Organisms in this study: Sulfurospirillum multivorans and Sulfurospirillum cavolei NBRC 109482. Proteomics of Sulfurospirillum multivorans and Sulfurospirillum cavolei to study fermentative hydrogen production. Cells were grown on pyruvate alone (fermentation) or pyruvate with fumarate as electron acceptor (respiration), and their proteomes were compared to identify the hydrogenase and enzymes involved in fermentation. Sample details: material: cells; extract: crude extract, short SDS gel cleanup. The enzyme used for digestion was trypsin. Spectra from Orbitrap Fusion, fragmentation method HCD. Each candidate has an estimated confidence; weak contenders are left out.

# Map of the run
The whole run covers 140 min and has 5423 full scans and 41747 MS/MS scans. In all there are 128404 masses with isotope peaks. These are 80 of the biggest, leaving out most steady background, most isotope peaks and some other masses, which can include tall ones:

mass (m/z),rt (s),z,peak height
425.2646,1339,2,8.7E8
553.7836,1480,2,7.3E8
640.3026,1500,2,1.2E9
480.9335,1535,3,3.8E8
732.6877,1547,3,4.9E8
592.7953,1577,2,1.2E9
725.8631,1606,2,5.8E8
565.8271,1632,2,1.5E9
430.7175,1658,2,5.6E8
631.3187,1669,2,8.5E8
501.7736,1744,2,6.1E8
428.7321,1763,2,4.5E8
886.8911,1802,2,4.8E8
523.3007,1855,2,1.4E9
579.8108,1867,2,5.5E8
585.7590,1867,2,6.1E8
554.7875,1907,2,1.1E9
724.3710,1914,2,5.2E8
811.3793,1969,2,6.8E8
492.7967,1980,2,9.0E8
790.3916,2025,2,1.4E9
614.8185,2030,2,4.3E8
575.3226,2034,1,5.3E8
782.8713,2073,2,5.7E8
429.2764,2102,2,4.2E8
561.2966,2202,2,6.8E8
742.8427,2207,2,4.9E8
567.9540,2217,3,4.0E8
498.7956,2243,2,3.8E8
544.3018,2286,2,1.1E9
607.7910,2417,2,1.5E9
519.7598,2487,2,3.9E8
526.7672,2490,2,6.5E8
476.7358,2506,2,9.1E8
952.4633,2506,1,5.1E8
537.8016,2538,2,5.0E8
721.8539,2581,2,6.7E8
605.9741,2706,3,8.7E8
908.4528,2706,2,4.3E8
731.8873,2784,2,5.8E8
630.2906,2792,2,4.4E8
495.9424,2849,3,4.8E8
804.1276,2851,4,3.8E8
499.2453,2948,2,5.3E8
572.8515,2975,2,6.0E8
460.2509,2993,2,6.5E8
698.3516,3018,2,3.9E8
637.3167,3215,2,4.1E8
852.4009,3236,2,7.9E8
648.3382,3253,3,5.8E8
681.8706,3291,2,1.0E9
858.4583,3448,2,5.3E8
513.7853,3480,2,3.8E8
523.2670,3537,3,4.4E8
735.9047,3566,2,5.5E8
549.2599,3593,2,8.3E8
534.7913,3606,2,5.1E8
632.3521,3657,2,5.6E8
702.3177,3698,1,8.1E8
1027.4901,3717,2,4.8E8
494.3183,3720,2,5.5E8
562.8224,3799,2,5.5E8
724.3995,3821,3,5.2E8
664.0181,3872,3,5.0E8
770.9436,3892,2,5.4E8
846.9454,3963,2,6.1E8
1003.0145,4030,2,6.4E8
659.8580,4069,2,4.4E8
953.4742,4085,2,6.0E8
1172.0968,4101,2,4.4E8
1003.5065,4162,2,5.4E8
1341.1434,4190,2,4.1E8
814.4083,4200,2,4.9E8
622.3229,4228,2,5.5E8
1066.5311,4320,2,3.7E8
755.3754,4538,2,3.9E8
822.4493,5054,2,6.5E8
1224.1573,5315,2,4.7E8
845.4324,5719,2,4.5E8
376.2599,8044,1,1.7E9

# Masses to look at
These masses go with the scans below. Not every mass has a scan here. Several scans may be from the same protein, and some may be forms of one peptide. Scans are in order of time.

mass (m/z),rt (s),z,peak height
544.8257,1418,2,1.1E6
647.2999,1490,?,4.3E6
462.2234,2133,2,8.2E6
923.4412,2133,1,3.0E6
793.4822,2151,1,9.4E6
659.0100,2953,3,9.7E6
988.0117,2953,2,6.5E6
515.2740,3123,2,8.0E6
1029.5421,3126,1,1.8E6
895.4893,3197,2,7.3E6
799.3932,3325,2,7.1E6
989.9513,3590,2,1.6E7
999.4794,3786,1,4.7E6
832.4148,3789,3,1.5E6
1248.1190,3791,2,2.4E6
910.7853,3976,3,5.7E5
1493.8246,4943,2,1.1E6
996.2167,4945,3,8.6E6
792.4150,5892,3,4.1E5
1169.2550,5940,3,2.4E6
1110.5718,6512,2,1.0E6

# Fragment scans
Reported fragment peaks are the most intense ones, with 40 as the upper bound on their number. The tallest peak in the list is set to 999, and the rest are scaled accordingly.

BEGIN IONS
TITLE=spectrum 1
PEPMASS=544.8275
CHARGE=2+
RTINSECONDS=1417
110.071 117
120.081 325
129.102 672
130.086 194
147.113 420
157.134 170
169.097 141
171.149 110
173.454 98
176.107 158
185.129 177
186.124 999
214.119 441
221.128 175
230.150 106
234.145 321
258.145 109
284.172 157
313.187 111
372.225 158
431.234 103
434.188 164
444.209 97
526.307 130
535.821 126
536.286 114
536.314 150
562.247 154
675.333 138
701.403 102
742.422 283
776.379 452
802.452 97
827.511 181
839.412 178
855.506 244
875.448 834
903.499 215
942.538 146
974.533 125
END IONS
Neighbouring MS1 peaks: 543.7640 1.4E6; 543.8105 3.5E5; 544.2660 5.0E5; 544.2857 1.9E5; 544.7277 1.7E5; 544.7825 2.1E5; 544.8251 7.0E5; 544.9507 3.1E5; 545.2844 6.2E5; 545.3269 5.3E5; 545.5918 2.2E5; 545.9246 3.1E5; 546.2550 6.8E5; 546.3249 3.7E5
Shortlist: {"RTITVNGLSK": "90%"}
Protein: Aspartate aminotransferase (aspC, A0AA86ALJ5)
Fragment assignments:
147.113 → y(1)+ +K
234.145 → y(2)+ +S
742.422 → b(7)+
855.506 → b(8)+ +L
942.538 → b(9)+ +S
129.102 → y(1)-H2O+
130.086 → y(1)-NH3+
827.511 → a(8)+
535.821 → precursor-H2O++
536.314 → precursor-NH3++
258.145 → internal GLS
Probable second peptide in the scan: NVVTIQGDDK, 2+, precursor 544.78. Ions: b(2)+ 214.119, b(3)+ 313.187, y(4)+ 434.188, y(5)+ 562.247, y(6)+ 675.333, y(7)+ 776.379, y(8)+ 875.448

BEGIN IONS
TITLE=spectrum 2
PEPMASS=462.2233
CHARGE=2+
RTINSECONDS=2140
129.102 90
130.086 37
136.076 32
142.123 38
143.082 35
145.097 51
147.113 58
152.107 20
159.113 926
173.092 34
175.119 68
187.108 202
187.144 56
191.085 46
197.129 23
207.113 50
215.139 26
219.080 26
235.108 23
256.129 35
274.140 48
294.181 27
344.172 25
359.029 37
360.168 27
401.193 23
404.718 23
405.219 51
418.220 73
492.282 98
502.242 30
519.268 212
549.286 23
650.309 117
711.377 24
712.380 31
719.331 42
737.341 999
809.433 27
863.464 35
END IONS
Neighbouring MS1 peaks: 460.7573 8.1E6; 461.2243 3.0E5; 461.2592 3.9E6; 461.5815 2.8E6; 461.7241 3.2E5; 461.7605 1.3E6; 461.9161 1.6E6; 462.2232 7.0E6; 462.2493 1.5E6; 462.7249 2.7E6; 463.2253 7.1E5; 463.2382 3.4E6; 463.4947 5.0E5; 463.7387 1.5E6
Shortlist: {"SVSMTGWR": "99%"}
Protein: Aspartate aminotransferase (aspC, A0AA86ALJ5)
Fragment assignments:
175.119 → y(1)+ +R
418.220 → y(3)+ +GW
519.268 → y(4)+ +T
650.309 → y(5)+ +M
737.341 → y(6)+ +S
187.108 → b(2)+ +SV
274.140 → b(3)+ +S
344.172 → y(2)-NH3+
401.193 → y(3)-NH3+
502.242 → y(4)-NH3+
719.331 → y(6)-H2O+
360.168 → y(6)-H2O++
256.129 → b(3)-H2O+
159.113 → a(2)+
191.085 → internal SM-CO
219.080 → internal SM

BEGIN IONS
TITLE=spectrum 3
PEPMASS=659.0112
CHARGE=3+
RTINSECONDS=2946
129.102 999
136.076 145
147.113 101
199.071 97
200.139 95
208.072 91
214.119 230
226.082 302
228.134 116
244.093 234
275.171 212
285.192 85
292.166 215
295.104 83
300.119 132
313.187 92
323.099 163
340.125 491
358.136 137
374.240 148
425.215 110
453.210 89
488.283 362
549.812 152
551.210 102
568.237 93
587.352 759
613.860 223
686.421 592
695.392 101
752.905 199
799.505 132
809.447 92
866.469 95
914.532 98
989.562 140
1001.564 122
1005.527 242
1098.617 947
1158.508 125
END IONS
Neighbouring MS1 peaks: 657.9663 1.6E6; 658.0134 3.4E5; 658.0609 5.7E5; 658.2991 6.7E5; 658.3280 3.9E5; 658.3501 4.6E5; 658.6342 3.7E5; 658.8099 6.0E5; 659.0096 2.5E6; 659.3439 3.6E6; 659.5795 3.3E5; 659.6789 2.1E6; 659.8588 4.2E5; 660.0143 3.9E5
Shortlist: {"ENNLDYKPSDIVVNVGAK": "99%"}
Protein: Aspartate aminotransferase (aspC, A0AA86ALJ5)
Fragment assignments:
147.113 → y(1)+ +K
275.171 → y(3)+ +GA
374.240 → y(4)+ +V
488.283 → y(5)+ +N
587.352 → y(6)+ +V
686.421 → y(7)+ +V
799.505 → y(8)+ +I
914.532 → y(9)+ +D
1001.564 → y(10)+ +S
1098.617 → y(11)+ +P
549.812 → y(11)++
613.860 → y(12)++ +K
695.392 → y(13)++ +Y
752.905 → y(14)++ +D
809.447 → y(15)++ +L
866.469 → y(16)++ +N
244.093 → b(2)+ +EN
358.136 → b(3)+ +N
129.102 → y(1)-H2O+
200.139 → y(2)-H2O+
226.082 → b(2)-H2O+
340.125 → b(3)-H2O+
453.210 → b(4)-H2O+
568.237 → b(5)-H2O+
1158.508 → b(10)-H2O+
214.119 → internal VN
228.134 → internal NL
292.166 → internal YK
300.119 → internal PSD
313.187 → internal KPS
136.076 → immonium Y

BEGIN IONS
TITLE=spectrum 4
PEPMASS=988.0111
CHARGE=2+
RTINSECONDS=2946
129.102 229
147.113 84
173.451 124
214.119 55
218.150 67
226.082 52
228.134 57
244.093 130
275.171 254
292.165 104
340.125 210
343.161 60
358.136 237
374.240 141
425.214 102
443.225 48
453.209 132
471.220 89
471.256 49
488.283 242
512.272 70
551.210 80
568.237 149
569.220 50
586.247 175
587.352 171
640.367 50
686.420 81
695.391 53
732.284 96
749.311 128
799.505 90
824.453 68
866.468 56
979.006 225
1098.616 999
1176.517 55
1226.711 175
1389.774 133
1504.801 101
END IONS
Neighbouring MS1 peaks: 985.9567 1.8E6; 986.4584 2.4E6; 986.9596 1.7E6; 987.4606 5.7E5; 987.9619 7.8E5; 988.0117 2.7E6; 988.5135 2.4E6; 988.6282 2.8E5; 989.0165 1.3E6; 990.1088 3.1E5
The same neutral mass as scan 3, at another charge and at about the same time. Recurring here: that scan's y(4)+, y(5)+, y(6)+, y(7)+, y(8)+, y(11)+, y(13)++ and y(16)++.
Shortlist: {"ENNLDYKPSDIVVNVGAK": "99%"}
Protein: Aspartate aminotransferase (aspC, A0AA86ALJ5)
Fragment assignments:
147.113 → y(1)+ +K
218.150 → y(2)+ +A
275.171 → y(3)+ +G
374.240 → y(4)+ +V
488.283 → y(5)+ +N
587.352 → y(6)+ +V
686.420 → y(7)+ +V
799.505 → y(8)+ +I
1098.616 → y(11)+ +PSD
1226.711 → y(12)+ +K
1389.774 → y(13)+ +Y
695.391 → y(13)++
1504.801 → y(14)+ +D
866.468 → y(16)++ +NL
244.093 → b(2)+ +EN
358.136 → b(3)+ +N
471.220 → b(4)+ +L
586.247 → b(5)+ +D
749.311 → b(6)+ +Y
1176.517 → b(10)+
129.102 → y(1)-H2O+
471.256 → y(5)-NH3+
226.082 → b(2)-H2O+
340.125 → b(3)-H2O+
453.209 → b(4)-H2O+
568.237 → b(5)-H2O+
569.220 → b(5)-NH3+
732.284 → b(6)-NH3+
443.225 → a(4)+
979.006 → precursor-H2O++
214.119 → internal VN
228.134 → internal NL
292.165 → internal YK
343.161 → internal NLD
512.272 → internal PSDIV

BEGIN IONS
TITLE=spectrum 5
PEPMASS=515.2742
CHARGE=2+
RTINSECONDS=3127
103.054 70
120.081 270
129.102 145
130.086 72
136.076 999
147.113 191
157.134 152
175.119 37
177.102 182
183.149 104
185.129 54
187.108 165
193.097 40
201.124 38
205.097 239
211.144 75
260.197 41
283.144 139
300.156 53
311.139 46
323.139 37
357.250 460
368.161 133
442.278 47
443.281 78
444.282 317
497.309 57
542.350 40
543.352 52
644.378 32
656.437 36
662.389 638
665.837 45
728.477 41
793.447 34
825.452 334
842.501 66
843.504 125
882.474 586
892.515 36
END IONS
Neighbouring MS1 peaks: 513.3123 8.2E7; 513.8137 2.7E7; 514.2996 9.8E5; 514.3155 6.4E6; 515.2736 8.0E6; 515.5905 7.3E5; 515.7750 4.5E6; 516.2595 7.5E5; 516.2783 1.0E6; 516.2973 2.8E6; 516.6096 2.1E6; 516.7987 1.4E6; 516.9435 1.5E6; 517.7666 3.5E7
Shortlist: {"FGYFASPIK": "99%"}
Protein: Aspartate aminotransferase (aspC, A0AA86ALJ5)
Fragment assignments:
147.113 → y(1)+ +K
260.197 → y(2)+ +I
357.250 → y(3)+ +P
444.282 → y(4)+ +S
662.389 → y(6)+ +FA
825.452 → y(7)+ +Y
882.474 → y(8)+ +G
205.097 → b(2)+ +FG
368.161 → b(3)+ +Y
129.102 → y(1)-H2O+
130.086 → y(1)-NH3+
497.309 → y(5)-H2O+
644.378 → y(6)-H2O+
177.102 → a(2)+
183.149 → internal PI-CO
211.144 → internal PI
283.144 → internal YF-CO
311.139 → internal YF
120.081 → immonium F
136.076 → immonium Y

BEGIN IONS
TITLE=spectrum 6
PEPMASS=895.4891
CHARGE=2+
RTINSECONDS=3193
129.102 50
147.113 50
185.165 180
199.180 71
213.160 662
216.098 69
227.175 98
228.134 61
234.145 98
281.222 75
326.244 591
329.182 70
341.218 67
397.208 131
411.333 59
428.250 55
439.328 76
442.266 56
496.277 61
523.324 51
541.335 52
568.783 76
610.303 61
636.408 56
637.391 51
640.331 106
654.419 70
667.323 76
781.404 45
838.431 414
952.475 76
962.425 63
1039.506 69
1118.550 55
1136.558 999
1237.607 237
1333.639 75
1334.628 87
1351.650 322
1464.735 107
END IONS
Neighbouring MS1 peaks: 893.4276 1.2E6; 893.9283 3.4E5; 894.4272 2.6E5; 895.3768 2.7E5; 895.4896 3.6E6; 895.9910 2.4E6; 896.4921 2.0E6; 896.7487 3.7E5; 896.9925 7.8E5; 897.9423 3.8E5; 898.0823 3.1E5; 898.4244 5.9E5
Shortlist: {"VLLLNTPSNPTGSVYSK": "99%"}
Protein: Aspartate aminotransferase (aspC, A0AA86ALJ5)
Fragment assignments:
147.113 → y(1)+ +K
234.145 → y(2)+ +S
397.208 → y(3)+ +Y
496.277 → y(4)+ +V
640.331 → y(6)+ +GS
838.431 → y(8)+ +PT
952.475 → y(9)+ +N
1039.506 → y(10)+ +S
1136.558 → y(11)+ +P
568.783 → y(11)++
1237.607 → y(12)+ +T
1351.650 → y(13)+ +N
1464.735 → y(14)+ +L
213.160 → b(2)+ +VL
326.244 → b(3)+ +L
439.328 → b(4)+ +L
654.419 → b(6)+ +NT
129.102 → y(1)-H2O+
1118.550 → y(11)-H2O+
610.303 → y(12)-H2O++
1333.639 → y(13)-H2O+
1334.628 → y(13)-NH3+
667.323 → y(13)-H2O++
636.408 → b(6)-H2O+
637.391 → b(6)-NH3+
185.165 → a(2)+
411.333 → a(4)+
199.180 → internal LL-CO
216.098 → internal NT
227.175 → internal LL
228.134 → internal LN
329.182 → internal LNT
341.218 → internal LLN
442.266 → internal LLNT

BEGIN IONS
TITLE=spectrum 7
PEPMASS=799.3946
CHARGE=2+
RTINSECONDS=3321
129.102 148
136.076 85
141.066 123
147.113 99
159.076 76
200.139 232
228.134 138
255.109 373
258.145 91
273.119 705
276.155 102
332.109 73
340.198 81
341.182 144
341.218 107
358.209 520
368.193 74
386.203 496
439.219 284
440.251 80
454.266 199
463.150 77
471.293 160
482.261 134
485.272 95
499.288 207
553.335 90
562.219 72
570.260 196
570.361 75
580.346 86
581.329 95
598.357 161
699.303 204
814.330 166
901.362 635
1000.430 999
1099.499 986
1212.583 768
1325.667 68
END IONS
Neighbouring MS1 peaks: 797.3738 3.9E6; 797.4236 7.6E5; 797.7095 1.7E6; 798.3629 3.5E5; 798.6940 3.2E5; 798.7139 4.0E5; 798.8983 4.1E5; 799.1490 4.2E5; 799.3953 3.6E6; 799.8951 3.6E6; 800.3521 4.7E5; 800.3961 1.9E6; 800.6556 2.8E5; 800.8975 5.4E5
Shortlist: {"GTNILVVSDEMYEK": "99%"}
Protein: Aspartate aminotransferase (aspC, A0AA86ALJ5)
Fragment assignments:
147.113 → y(1)+ +K
276.155 → y(2)+ +E
439.219 → y(3)+ +Y
570.260 → y(4)+ +M
699.303 → y(5)+ +E
814.330 → y(6)+ +D
901.362 → y(7)+ +S
1000.430 → y(8)+ +V
1099.499 → y(9)+ +V
1212.583 → y(10)+ +L
1325.667 → y(11)+ +I
159.076 → b(2)+ +GT
273.119 → b(3)+ +N
386.203 → b(4)+ +I
499.288 → b(5)+ +L
598.357 → b(6)+ +V
129.102 → y(1)-H2O+
258.145 → y(2)-H2O+
141.066 → b(2)-H2O+
255.109 → b(3)-H2O+
368.193 → b(4)-H2O+
482.261 → b(5)-NH3+
580.346 → b(6)-H2O+
581.329 → b(6)-NH3+
358.209 → a(4)+
471.293 → a(5)+
570.361 → a(6)+
200.139 → internal NI-CO
228.134 → internal NI
332.109 → internal SDE
341.218 → internal NIL
463.150 → internal SDEM
136.076 → immonium Y

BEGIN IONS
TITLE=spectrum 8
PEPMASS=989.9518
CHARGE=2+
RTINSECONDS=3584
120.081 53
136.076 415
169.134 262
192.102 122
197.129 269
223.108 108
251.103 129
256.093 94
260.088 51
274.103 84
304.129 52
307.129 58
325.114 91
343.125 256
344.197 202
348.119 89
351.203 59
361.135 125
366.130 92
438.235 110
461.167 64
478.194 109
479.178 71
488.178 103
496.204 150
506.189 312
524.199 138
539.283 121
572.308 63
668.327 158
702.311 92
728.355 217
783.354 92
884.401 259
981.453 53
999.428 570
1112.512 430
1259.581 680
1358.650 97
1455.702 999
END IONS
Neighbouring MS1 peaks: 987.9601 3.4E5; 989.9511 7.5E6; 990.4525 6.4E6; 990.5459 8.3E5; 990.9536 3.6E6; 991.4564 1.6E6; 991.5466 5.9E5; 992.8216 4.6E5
Shortlist: {"YSDGTPVFIDTDETSGFK": "99%"}
Protein: Aspartate aminotransferase (aspC, A0AA86ALJ5)
Fragment assignments:
351.203 → y(3)+ +GFK
438.235 → y(4)+ +S
539.283 → y(5)+ +T
668.327 → y(6)+ +E
783.354 → y(7)+ +D
884.401 → y(8)+ +T
999.428 → y(9)+ +D
1112.512 → y(10)+ +I
1259.581 → y(11)+ +F
1358.650 → y(12)+ +V
1455.702 → y(13)+ +P
728.355 → y(13)++
251.103 → b(2)+ +YS
366.130 → b(3)+ +D
524.199 → b(5)+ +GT
348.119 → b(3)-H2O+
506.189 → b(5)-H2O+
702.311 → b(7)-H2O+
223.108 → a(2)+
496.204 → a(5)+
169.134 → internal PV-CO
197.129 → internal PV
256.093 → internal DGT-H2O
260.088 → internal SDG
274.103 → internal DGT
344.197 → internal PVF
361.135 → internal SDGT
572.308 → internal PVFID
120.081 → immonium F
136.076 → immonium Y

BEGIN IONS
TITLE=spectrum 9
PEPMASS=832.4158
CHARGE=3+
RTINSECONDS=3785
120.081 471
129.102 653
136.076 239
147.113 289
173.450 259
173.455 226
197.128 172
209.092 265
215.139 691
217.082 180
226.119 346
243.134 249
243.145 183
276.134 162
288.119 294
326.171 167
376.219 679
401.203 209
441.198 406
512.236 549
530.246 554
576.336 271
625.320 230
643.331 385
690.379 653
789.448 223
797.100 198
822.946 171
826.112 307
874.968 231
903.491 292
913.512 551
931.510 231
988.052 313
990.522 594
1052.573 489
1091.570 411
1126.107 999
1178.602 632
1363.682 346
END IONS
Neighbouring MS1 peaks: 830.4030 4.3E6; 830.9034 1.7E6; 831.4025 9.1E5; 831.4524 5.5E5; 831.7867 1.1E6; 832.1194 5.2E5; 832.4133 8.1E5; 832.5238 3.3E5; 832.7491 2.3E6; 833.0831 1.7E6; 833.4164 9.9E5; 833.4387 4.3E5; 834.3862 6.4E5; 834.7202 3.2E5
Shortlist: {"EITDAIVDFQGQSTSNVNSITQK": "99%"}
Protein: Aspartate aminotransferase (aspC, A0AA86ALJ5)
Fragment assignments:
147.113 → y(1)+ +K
376.219 → y(3)+ +TQ
576.336 → y(5)+ +SI
690.379 → y(6)+ +N
789.448 → y(7)+ +V
903.491 → y(8)+ +N
990.522 → y(9)+ +S
1091.570 → y(10)+ +T
1178.602 → y(11)+ +S
1363.682 → y(13)+ +GQ
243.134 → b(2)+ +EI
530.246 → b(5)+ +TDA
643.331 → b(6)+ +I
129.102 → y(1)-H2O+
326.171 → b(3)-H2O+
441.198 → b(4)-H2O+
512.236 → b(5)-H2O+
625.320 → b(6)-H2O+
215.139 → a(2)+
217.082 → internal TD
276.134 → internal FQ
288.119 → internal TDA
401.203 → internal ITDA
120.081 → immonium F

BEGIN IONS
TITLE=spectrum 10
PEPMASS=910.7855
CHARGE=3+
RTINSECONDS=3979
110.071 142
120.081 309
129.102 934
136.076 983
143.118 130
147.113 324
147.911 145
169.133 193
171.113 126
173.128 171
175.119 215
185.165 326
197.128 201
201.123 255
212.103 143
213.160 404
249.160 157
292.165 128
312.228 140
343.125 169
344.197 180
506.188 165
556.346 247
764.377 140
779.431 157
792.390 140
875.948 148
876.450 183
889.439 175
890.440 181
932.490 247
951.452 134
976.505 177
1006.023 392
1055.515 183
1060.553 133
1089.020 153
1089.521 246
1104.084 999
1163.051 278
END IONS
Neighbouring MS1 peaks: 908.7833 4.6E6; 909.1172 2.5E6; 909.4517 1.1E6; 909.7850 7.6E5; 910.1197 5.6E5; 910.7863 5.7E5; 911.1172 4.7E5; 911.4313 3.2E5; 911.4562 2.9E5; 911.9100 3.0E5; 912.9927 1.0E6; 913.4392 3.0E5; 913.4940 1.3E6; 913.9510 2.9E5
Shortlist: {"YSDGTPVFIDTDETSGFKITPAQLK": "90%"}
Protein: Aspartate aminotransferase (aspC, A0AA86ALJ5)
Fragment assignments:
147.113 → y(1)+ +K
556.346 → y(5)+
875.948 → y(16)++
932.490 → y(17)++ +I
1006.023 → y(18)++ +F
1104.084 → y(20)++ +PV
129.102 → y(1)-H2O+
506.188 → b(5)-H2O+
1163.051 → b(22)-H2O++
344.197 → internal PVF
120.081 → immonium F
136.076 → immonium Y
876.450 → y(16)++ isotope

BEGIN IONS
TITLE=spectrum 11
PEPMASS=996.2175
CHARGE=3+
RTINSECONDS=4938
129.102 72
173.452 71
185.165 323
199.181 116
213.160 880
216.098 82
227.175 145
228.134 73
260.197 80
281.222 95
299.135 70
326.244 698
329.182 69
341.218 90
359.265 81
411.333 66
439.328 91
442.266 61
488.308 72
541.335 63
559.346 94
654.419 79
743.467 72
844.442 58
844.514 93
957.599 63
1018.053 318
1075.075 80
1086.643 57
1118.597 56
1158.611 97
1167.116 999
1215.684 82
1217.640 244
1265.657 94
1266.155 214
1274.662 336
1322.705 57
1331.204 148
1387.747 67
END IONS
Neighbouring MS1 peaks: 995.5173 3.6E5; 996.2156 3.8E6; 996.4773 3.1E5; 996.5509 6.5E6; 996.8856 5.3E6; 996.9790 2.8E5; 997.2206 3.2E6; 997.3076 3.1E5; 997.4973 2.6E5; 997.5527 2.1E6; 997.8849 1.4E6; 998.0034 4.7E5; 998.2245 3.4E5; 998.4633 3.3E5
Compared with scan 6, this peptide measures about 1196.67 Da heavier. Recurring here: scan 6's b(2)+, b(3)+, b(4)+ and b(6)+. Shifted by that mass, divided by the ion's charge: scan 6's y(11)++ to 1167.116 (y(22)++ here).
Shortlist: {"VLLLNTPSNPTGSVYSKEELTALAEVLK": "99%"}
Protein: Aspartate aminotransferase (aspC, A0AA86ALJ5)
Fragment assignments:
260.197 → y(2)+ +LK
359.265 → y(3)+ +V
488.308 → y(4)+ +E
559.346 → y(5)+ +A
743.467 → y(7)+ +AL
844.514 → y(8)+ +T
957.599 → y(9)+ +L
1086.643 → y(10)+ +E
1215.684 → y(11)+ +E
1018.053 → y(19)++
1075.075 → y(20)++ +N
1118.597 → y(21)++ +S
1167.116 → y(22)++ +P
1217.640 → y(23)++ +T
1274.662 → y(24)++ +N
1331.204 → y(25)++ +L
1387.747 → y(26)++ +L
213.160 → b(2)+ +VL
326.244 → b(3)+ +L
439.328 → b(4)+ +L
654.419 → b(6)+ +NT
129.102 → y(1)-H2O+
541.335 → y(5)-H2O+
1158.611 → y(22)-NH3++
1265.657 → y(24)-H2O++
1266.155 → y(24)-NH3++
185.165 → a(2)+
411.333 → a(4)+
199.181 → internal LL-CO
216.098 → internal NT
227.175 → internal LL
228.134 → internal LN
299.135 → internal PSN
329.182 → internal LNT
341.218 → internal LLN
442.266 → internal LLNT

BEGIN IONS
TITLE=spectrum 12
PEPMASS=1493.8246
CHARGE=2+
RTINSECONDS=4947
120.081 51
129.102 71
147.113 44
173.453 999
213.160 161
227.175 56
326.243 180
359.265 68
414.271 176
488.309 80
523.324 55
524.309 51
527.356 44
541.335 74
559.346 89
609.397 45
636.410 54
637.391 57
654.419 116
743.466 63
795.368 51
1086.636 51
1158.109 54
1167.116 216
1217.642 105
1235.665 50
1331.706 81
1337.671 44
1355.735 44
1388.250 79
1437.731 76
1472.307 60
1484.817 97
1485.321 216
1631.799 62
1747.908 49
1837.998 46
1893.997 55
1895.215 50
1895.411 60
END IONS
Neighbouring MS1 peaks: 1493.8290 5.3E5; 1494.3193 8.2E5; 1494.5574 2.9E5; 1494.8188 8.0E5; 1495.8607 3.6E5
Same neutral mass as scan 11, in a different charge state and at about the same time. Recurring here: that scan's b(6)+, y(3)+, y(4)+, y(5)+, y(7)+, y(10)+, y(22)++ and y(23)++.
Shortlist: {"VLLLNTPSNPTGSVYSKEELTALAEVLK": "90%"}
Protein: Aspartate aminotransferase (aspC, A0AA86ALJ5)
Fragment assignments:
147.113 → y(1)+ +K
359.265 → y(3)+ +VL
488.309 → y(4)+ +E
559.346 → y(5)+ +A
743.466 → y(7)+ +AL
1086.636 → y(10)+ +ELT
1167.116 → y(22)++
1217.642 → y(23)++ +T
213.160 → b(2)+ +VL
326.243 → b(3)+ +L
654.419 → b(6)+ +LNT
1158.109 → b(22)++
129.102 → y(1)-H2O+
541.335 → y(5)-H2O+
636.410 → b(6)-H2O+
637.391 → b(6)-NH3+
1484.817 → precursor-H2O++
227.175 → internal LL
1485.321 → precursor-H2O++ isotope

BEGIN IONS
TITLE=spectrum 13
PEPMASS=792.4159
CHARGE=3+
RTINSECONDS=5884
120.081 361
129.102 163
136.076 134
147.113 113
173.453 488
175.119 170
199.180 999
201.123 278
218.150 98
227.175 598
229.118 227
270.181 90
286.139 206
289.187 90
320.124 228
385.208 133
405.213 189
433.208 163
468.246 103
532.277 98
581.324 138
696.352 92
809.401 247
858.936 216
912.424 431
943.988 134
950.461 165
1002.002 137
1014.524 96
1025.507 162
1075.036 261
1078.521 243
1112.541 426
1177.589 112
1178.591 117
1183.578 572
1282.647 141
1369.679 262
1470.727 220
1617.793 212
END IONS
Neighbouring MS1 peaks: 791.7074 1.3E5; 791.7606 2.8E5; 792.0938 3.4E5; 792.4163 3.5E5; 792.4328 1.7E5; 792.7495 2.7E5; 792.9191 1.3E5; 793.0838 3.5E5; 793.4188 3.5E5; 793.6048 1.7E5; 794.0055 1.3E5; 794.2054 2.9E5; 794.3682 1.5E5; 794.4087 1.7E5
Shortlist: {"ILFDGLVFTSVASISEDMFKR": "99%"}
Protein: Aspartate aminotransferase (aspC, A0AA86ALJ5)
Fragment assignments:
175.119 → y(1)+ +R
581.324 → y(4)+ +MFK
696.352 → y(5)+ +D
912.424 → y(7)+ +SE
1025.507 → y(8)+ +I
1112.541 → y(9)+ +S
1183.578 → y(10)+ +A
1282.647 → y(11)+ +V
1369.679 → y(12)+ +S
1470.727 → y(13)+ +T
1617.793 → y(14)+ +F
809.401 → y(14)++
858.936 → y(15)++ +V
943.988 → y(17)++ +GL
1075.036 → y(19)++ +FD
227.175 → b(2)+ +IL
199.180 → a(2)+
201.123 → internal SI
270.181 → internal GLV
286.139 → internal DGL
320.124 → internal FDG
385.208 → internal DGLV
433.208 → internal LFDG
120.081 → immonium F
Probable second peptide in the scan: DLLGSIGGLSALVVGAGEM[Oxidation]SQLAAK, 3+, precursor 791.76. Ions: y(1)+ 147.113, y(2)+ 218.150, b(2)+ 229.118, y(3)+ 289.187, y(9)+ 950.461, y(11)+ 1078.521, y(12)+ 1177.589

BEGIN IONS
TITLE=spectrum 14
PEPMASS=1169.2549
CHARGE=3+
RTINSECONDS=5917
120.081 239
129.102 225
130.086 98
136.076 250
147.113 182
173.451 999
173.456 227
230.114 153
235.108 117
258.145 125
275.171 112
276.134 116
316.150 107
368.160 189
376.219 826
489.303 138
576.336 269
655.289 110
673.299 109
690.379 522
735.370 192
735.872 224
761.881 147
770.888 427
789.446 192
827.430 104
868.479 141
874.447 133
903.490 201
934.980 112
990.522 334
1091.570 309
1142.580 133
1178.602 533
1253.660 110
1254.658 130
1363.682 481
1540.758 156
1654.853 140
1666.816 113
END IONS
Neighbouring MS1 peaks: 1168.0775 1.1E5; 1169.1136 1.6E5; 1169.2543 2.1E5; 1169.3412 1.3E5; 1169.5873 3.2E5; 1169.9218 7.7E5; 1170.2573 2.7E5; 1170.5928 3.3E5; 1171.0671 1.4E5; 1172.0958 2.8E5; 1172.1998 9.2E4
Relative to scan 9, the neutral mass is about 1010.52 Da heavier. The peaks in common include that scan's y(5)+, y(6)+, y(7)+, y(8)+, y(9)+, y(10)+, y(11)+ and y(13)+. Shifted by that mass: that scan's b(2)+ to 1253.660 (b(11)+ here), b(5)+ to 1540.758 (b(14)+ here).
Shortlist: {"FGYFASPIKEITDAIVDFQGQSTSNVNSITQK": "99%"}
Protein: Aspartate aminotransferase (aspC, A0AA86ALJ5)
Fragment assignments:
147.113 → y(1)+ +K
275.171 → y(2)+ +Q
376.219 → y(3)+ +T
489.303 → y(4)+ +I
576.336 → y(5)+ +S
690.379 → y(6)+ +N
789.446 → y(7)+ +V
903.490 → y(8)+ +N
990.522 → y(9)+ +S
1091.570 → y(10)+ +T
1178.602 → y(11)+ +S
1363.682 → y(13)+ +GQ
368.160 → b(3)+ +FGY
673.299 → b(6)+ +FAS
1253.660 → b(11)+
735.370 → b(13)++ +TD
1540.758 → b(14)+ +A
770.888 → b(14)++
827.430 → b(15)++ +I
129.102 → y(1)-H2O+
130.086 → y(1)-NH3+
258.145 → y(2)-NH3+
655.289 → b(6)-H2O+
761.881 → b(14)-H2O++
230.114 → internal TQ
276.134 → internal FQ
120.081 → immonium F
136.076 → immonium Y
735.872 → b(13)++ isotope
1254.658 → b(11)+ isotope

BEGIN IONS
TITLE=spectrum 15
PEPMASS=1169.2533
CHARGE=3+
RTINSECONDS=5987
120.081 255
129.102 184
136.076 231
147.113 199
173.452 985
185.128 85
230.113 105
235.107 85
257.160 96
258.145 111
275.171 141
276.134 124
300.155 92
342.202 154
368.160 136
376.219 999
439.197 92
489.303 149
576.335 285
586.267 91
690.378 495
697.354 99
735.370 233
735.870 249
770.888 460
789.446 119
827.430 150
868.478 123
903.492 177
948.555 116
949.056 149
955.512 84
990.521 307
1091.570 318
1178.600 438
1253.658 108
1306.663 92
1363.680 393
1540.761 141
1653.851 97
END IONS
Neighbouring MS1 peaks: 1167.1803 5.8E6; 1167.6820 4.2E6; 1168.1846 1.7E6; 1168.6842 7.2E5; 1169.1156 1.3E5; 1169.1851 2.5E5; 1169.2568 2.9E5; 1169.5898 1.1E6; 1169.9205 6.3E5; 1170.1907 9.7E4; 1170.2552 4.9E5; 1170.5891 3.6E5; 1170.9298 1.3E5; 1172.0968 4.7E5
Same precursor as scan 14. Shared peaks include scan 14's y(5)+, y(6)+, y(7)+, y(8)+, y(9)+, y(10)+, y(11)+ and y(13)+.
Shortlist: {"FGYFASPIKEITDAIVDFQGQSTSNVNSITQK": "98%"}
Protein: Aspartate aminotransferase (aspC, A0AA86ALJ5)
Fragment assignments:
147.113 → y(1)+ +K
275.171 → y(2)+ +Q
376.219 → y(3)+ +T
489.303 → y(4)+ +I
576.335 → y(5)+ +S
690.378 → y(6)+ +N
789.446 → y(7)+ +V
903.492 → y(8)+ +N
990.521 → y(9)+ +S
1091.570 → y(10)+ +T
1178.600 → y(11)+ +S
1306.663 → y(12)+ +Q
1363.680 → y(13)+ +G
368.160 → b(3)+ +FGY
586.267 → b(5)+ +FA
1253.658 → b(11)+
735.370 → b(13)++ +TD
1540.761 → b(14)+ +A
770.888 → b(14)++
1653.851 → b(15)+ +I
827.430 → b(15)++
129.102 → y(1)-H2O+
257.160 → y(2)-H2O+
258.145 → y(2)-NH3+
185.128 → internal AI
230.113 → internal TQ
276.134 → internal FQ
300.155 → internal DAI
439.197 → internal GYFA
120.081 → immonium F
136.076 → immonium Y
735.870 → b(13)++ isotope

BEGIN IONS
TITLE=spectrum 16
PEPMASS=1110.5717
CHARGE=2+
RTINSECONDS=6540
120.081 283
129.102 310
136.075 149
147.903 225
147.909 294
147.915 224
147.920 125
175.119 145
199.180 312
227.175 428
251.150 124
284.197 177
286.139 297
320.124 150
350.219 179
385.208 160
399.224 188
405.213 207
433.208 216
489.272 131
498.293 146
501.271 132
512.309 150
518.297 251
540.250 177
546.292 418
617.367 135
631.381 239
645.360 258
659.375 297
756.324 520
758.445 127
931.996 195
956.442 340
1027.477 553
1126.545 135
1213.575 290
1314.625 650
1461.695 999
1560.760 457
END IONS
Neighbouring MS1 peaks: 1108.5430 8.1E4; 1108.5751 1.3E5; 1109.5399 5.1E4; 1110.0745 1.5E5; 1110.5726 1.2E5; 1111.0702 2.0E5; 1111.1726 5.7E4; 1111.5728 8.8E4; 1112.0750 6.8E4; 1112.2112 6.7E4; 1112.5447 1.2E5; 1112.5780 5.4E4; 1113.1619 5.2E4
Shortlist: {"ILFDGLVFTSVASISEDMFK with an M+1 precursor": "99%"}
Protein: Aspartate aminotransferase (aspC, A0AA86ALJ5)
Fragment assignments:
540.250 → y(4)+
756.324 → y(6)+ +SE
956.442 → y(8)+ +SI
1027.477 → y(9)+ +A
1126.545 → y(10)+ +V
1213.575 → y(11)+ +S
1314.625 → y(12)+ +T
1461.695 → y(13)+ +F
1560.760 → y(14)+ +V
227.175 → b(2)+ +IL
489.272 → b(4)+ +FD
546.292 → b(5)+ +G
659.375 → b(6)+ +L
758.445 → b(7)+ +V
129.102 → y(1)-H2O+
199.180 → a(2)+
518.297 → a(5)+
631.381 → a(6)+
286.139 → internal DGL
320.124 → internal FDG
385.208 → internal DGLV
433.208 → internal LFDG
120.081 → immonium F

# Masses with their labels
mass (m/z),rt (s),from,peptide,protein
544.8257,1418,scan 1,RTITVNGLSK,aspC
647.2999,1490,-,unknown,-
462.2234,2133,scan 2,SVSMTGWR,aspC
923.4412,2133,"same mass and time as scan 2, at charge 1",SVSMTGWR,aspC
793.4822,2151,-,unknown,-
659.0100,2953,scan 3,ENNLDYKPSDIVVNVGAK,aspC
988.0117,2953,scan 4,ENNLDYKPSDIVVNVGAK,aspC
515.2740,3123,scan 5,FGYFASPIK,aspC
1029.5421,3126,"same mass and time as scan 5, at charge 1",FGYFASPIK,aspC
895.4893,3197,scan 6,VLLLNTPSNPTGSVYSK,aspC
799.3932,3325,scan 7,GTNILVVSDEMYEK,aspC
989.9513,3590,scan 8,YSDGTPVFIDTDETSGFK,aspC
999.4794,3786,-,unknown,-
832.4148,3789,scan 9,EITDAIVDFQGQSTSNVNSITQK,aspC
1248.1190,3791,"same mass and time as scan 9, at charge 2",EITDAIVDFQGQSTSNVNSITQK,aspC
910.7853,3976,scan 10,YSDGTPVFIDTDETSGFKITPAQLK,aspC
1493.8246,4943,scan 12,VLLLNTPSNPTGSVYSKEELTALAEVLK,aspC
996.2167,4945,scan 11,VLLLNTPSNPTGSVYSKEELTALAEVLK,aspC
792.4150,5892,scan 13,ILFDGLVFTSVASISEDMFKR,aspC
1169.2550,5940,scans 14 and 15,FGYFASPIKEITDAIVDFQGQSTSNVNSITQK,aspC
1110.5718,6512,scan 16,ILFDGLVFTSVASISEDMFK with an M+1 precursor,aspC

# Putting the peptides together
- Scans 1, 2, 3, 4, 5, 6, 7, 8, 9, 10, 11, 12, 13, 14, 15 and 16: 13 peptides of Aspartate aminotransferase (aspC, A0AA86ALJ5). These scans cover residues 68-85, 118-142 and 151-262 of its 375 residues.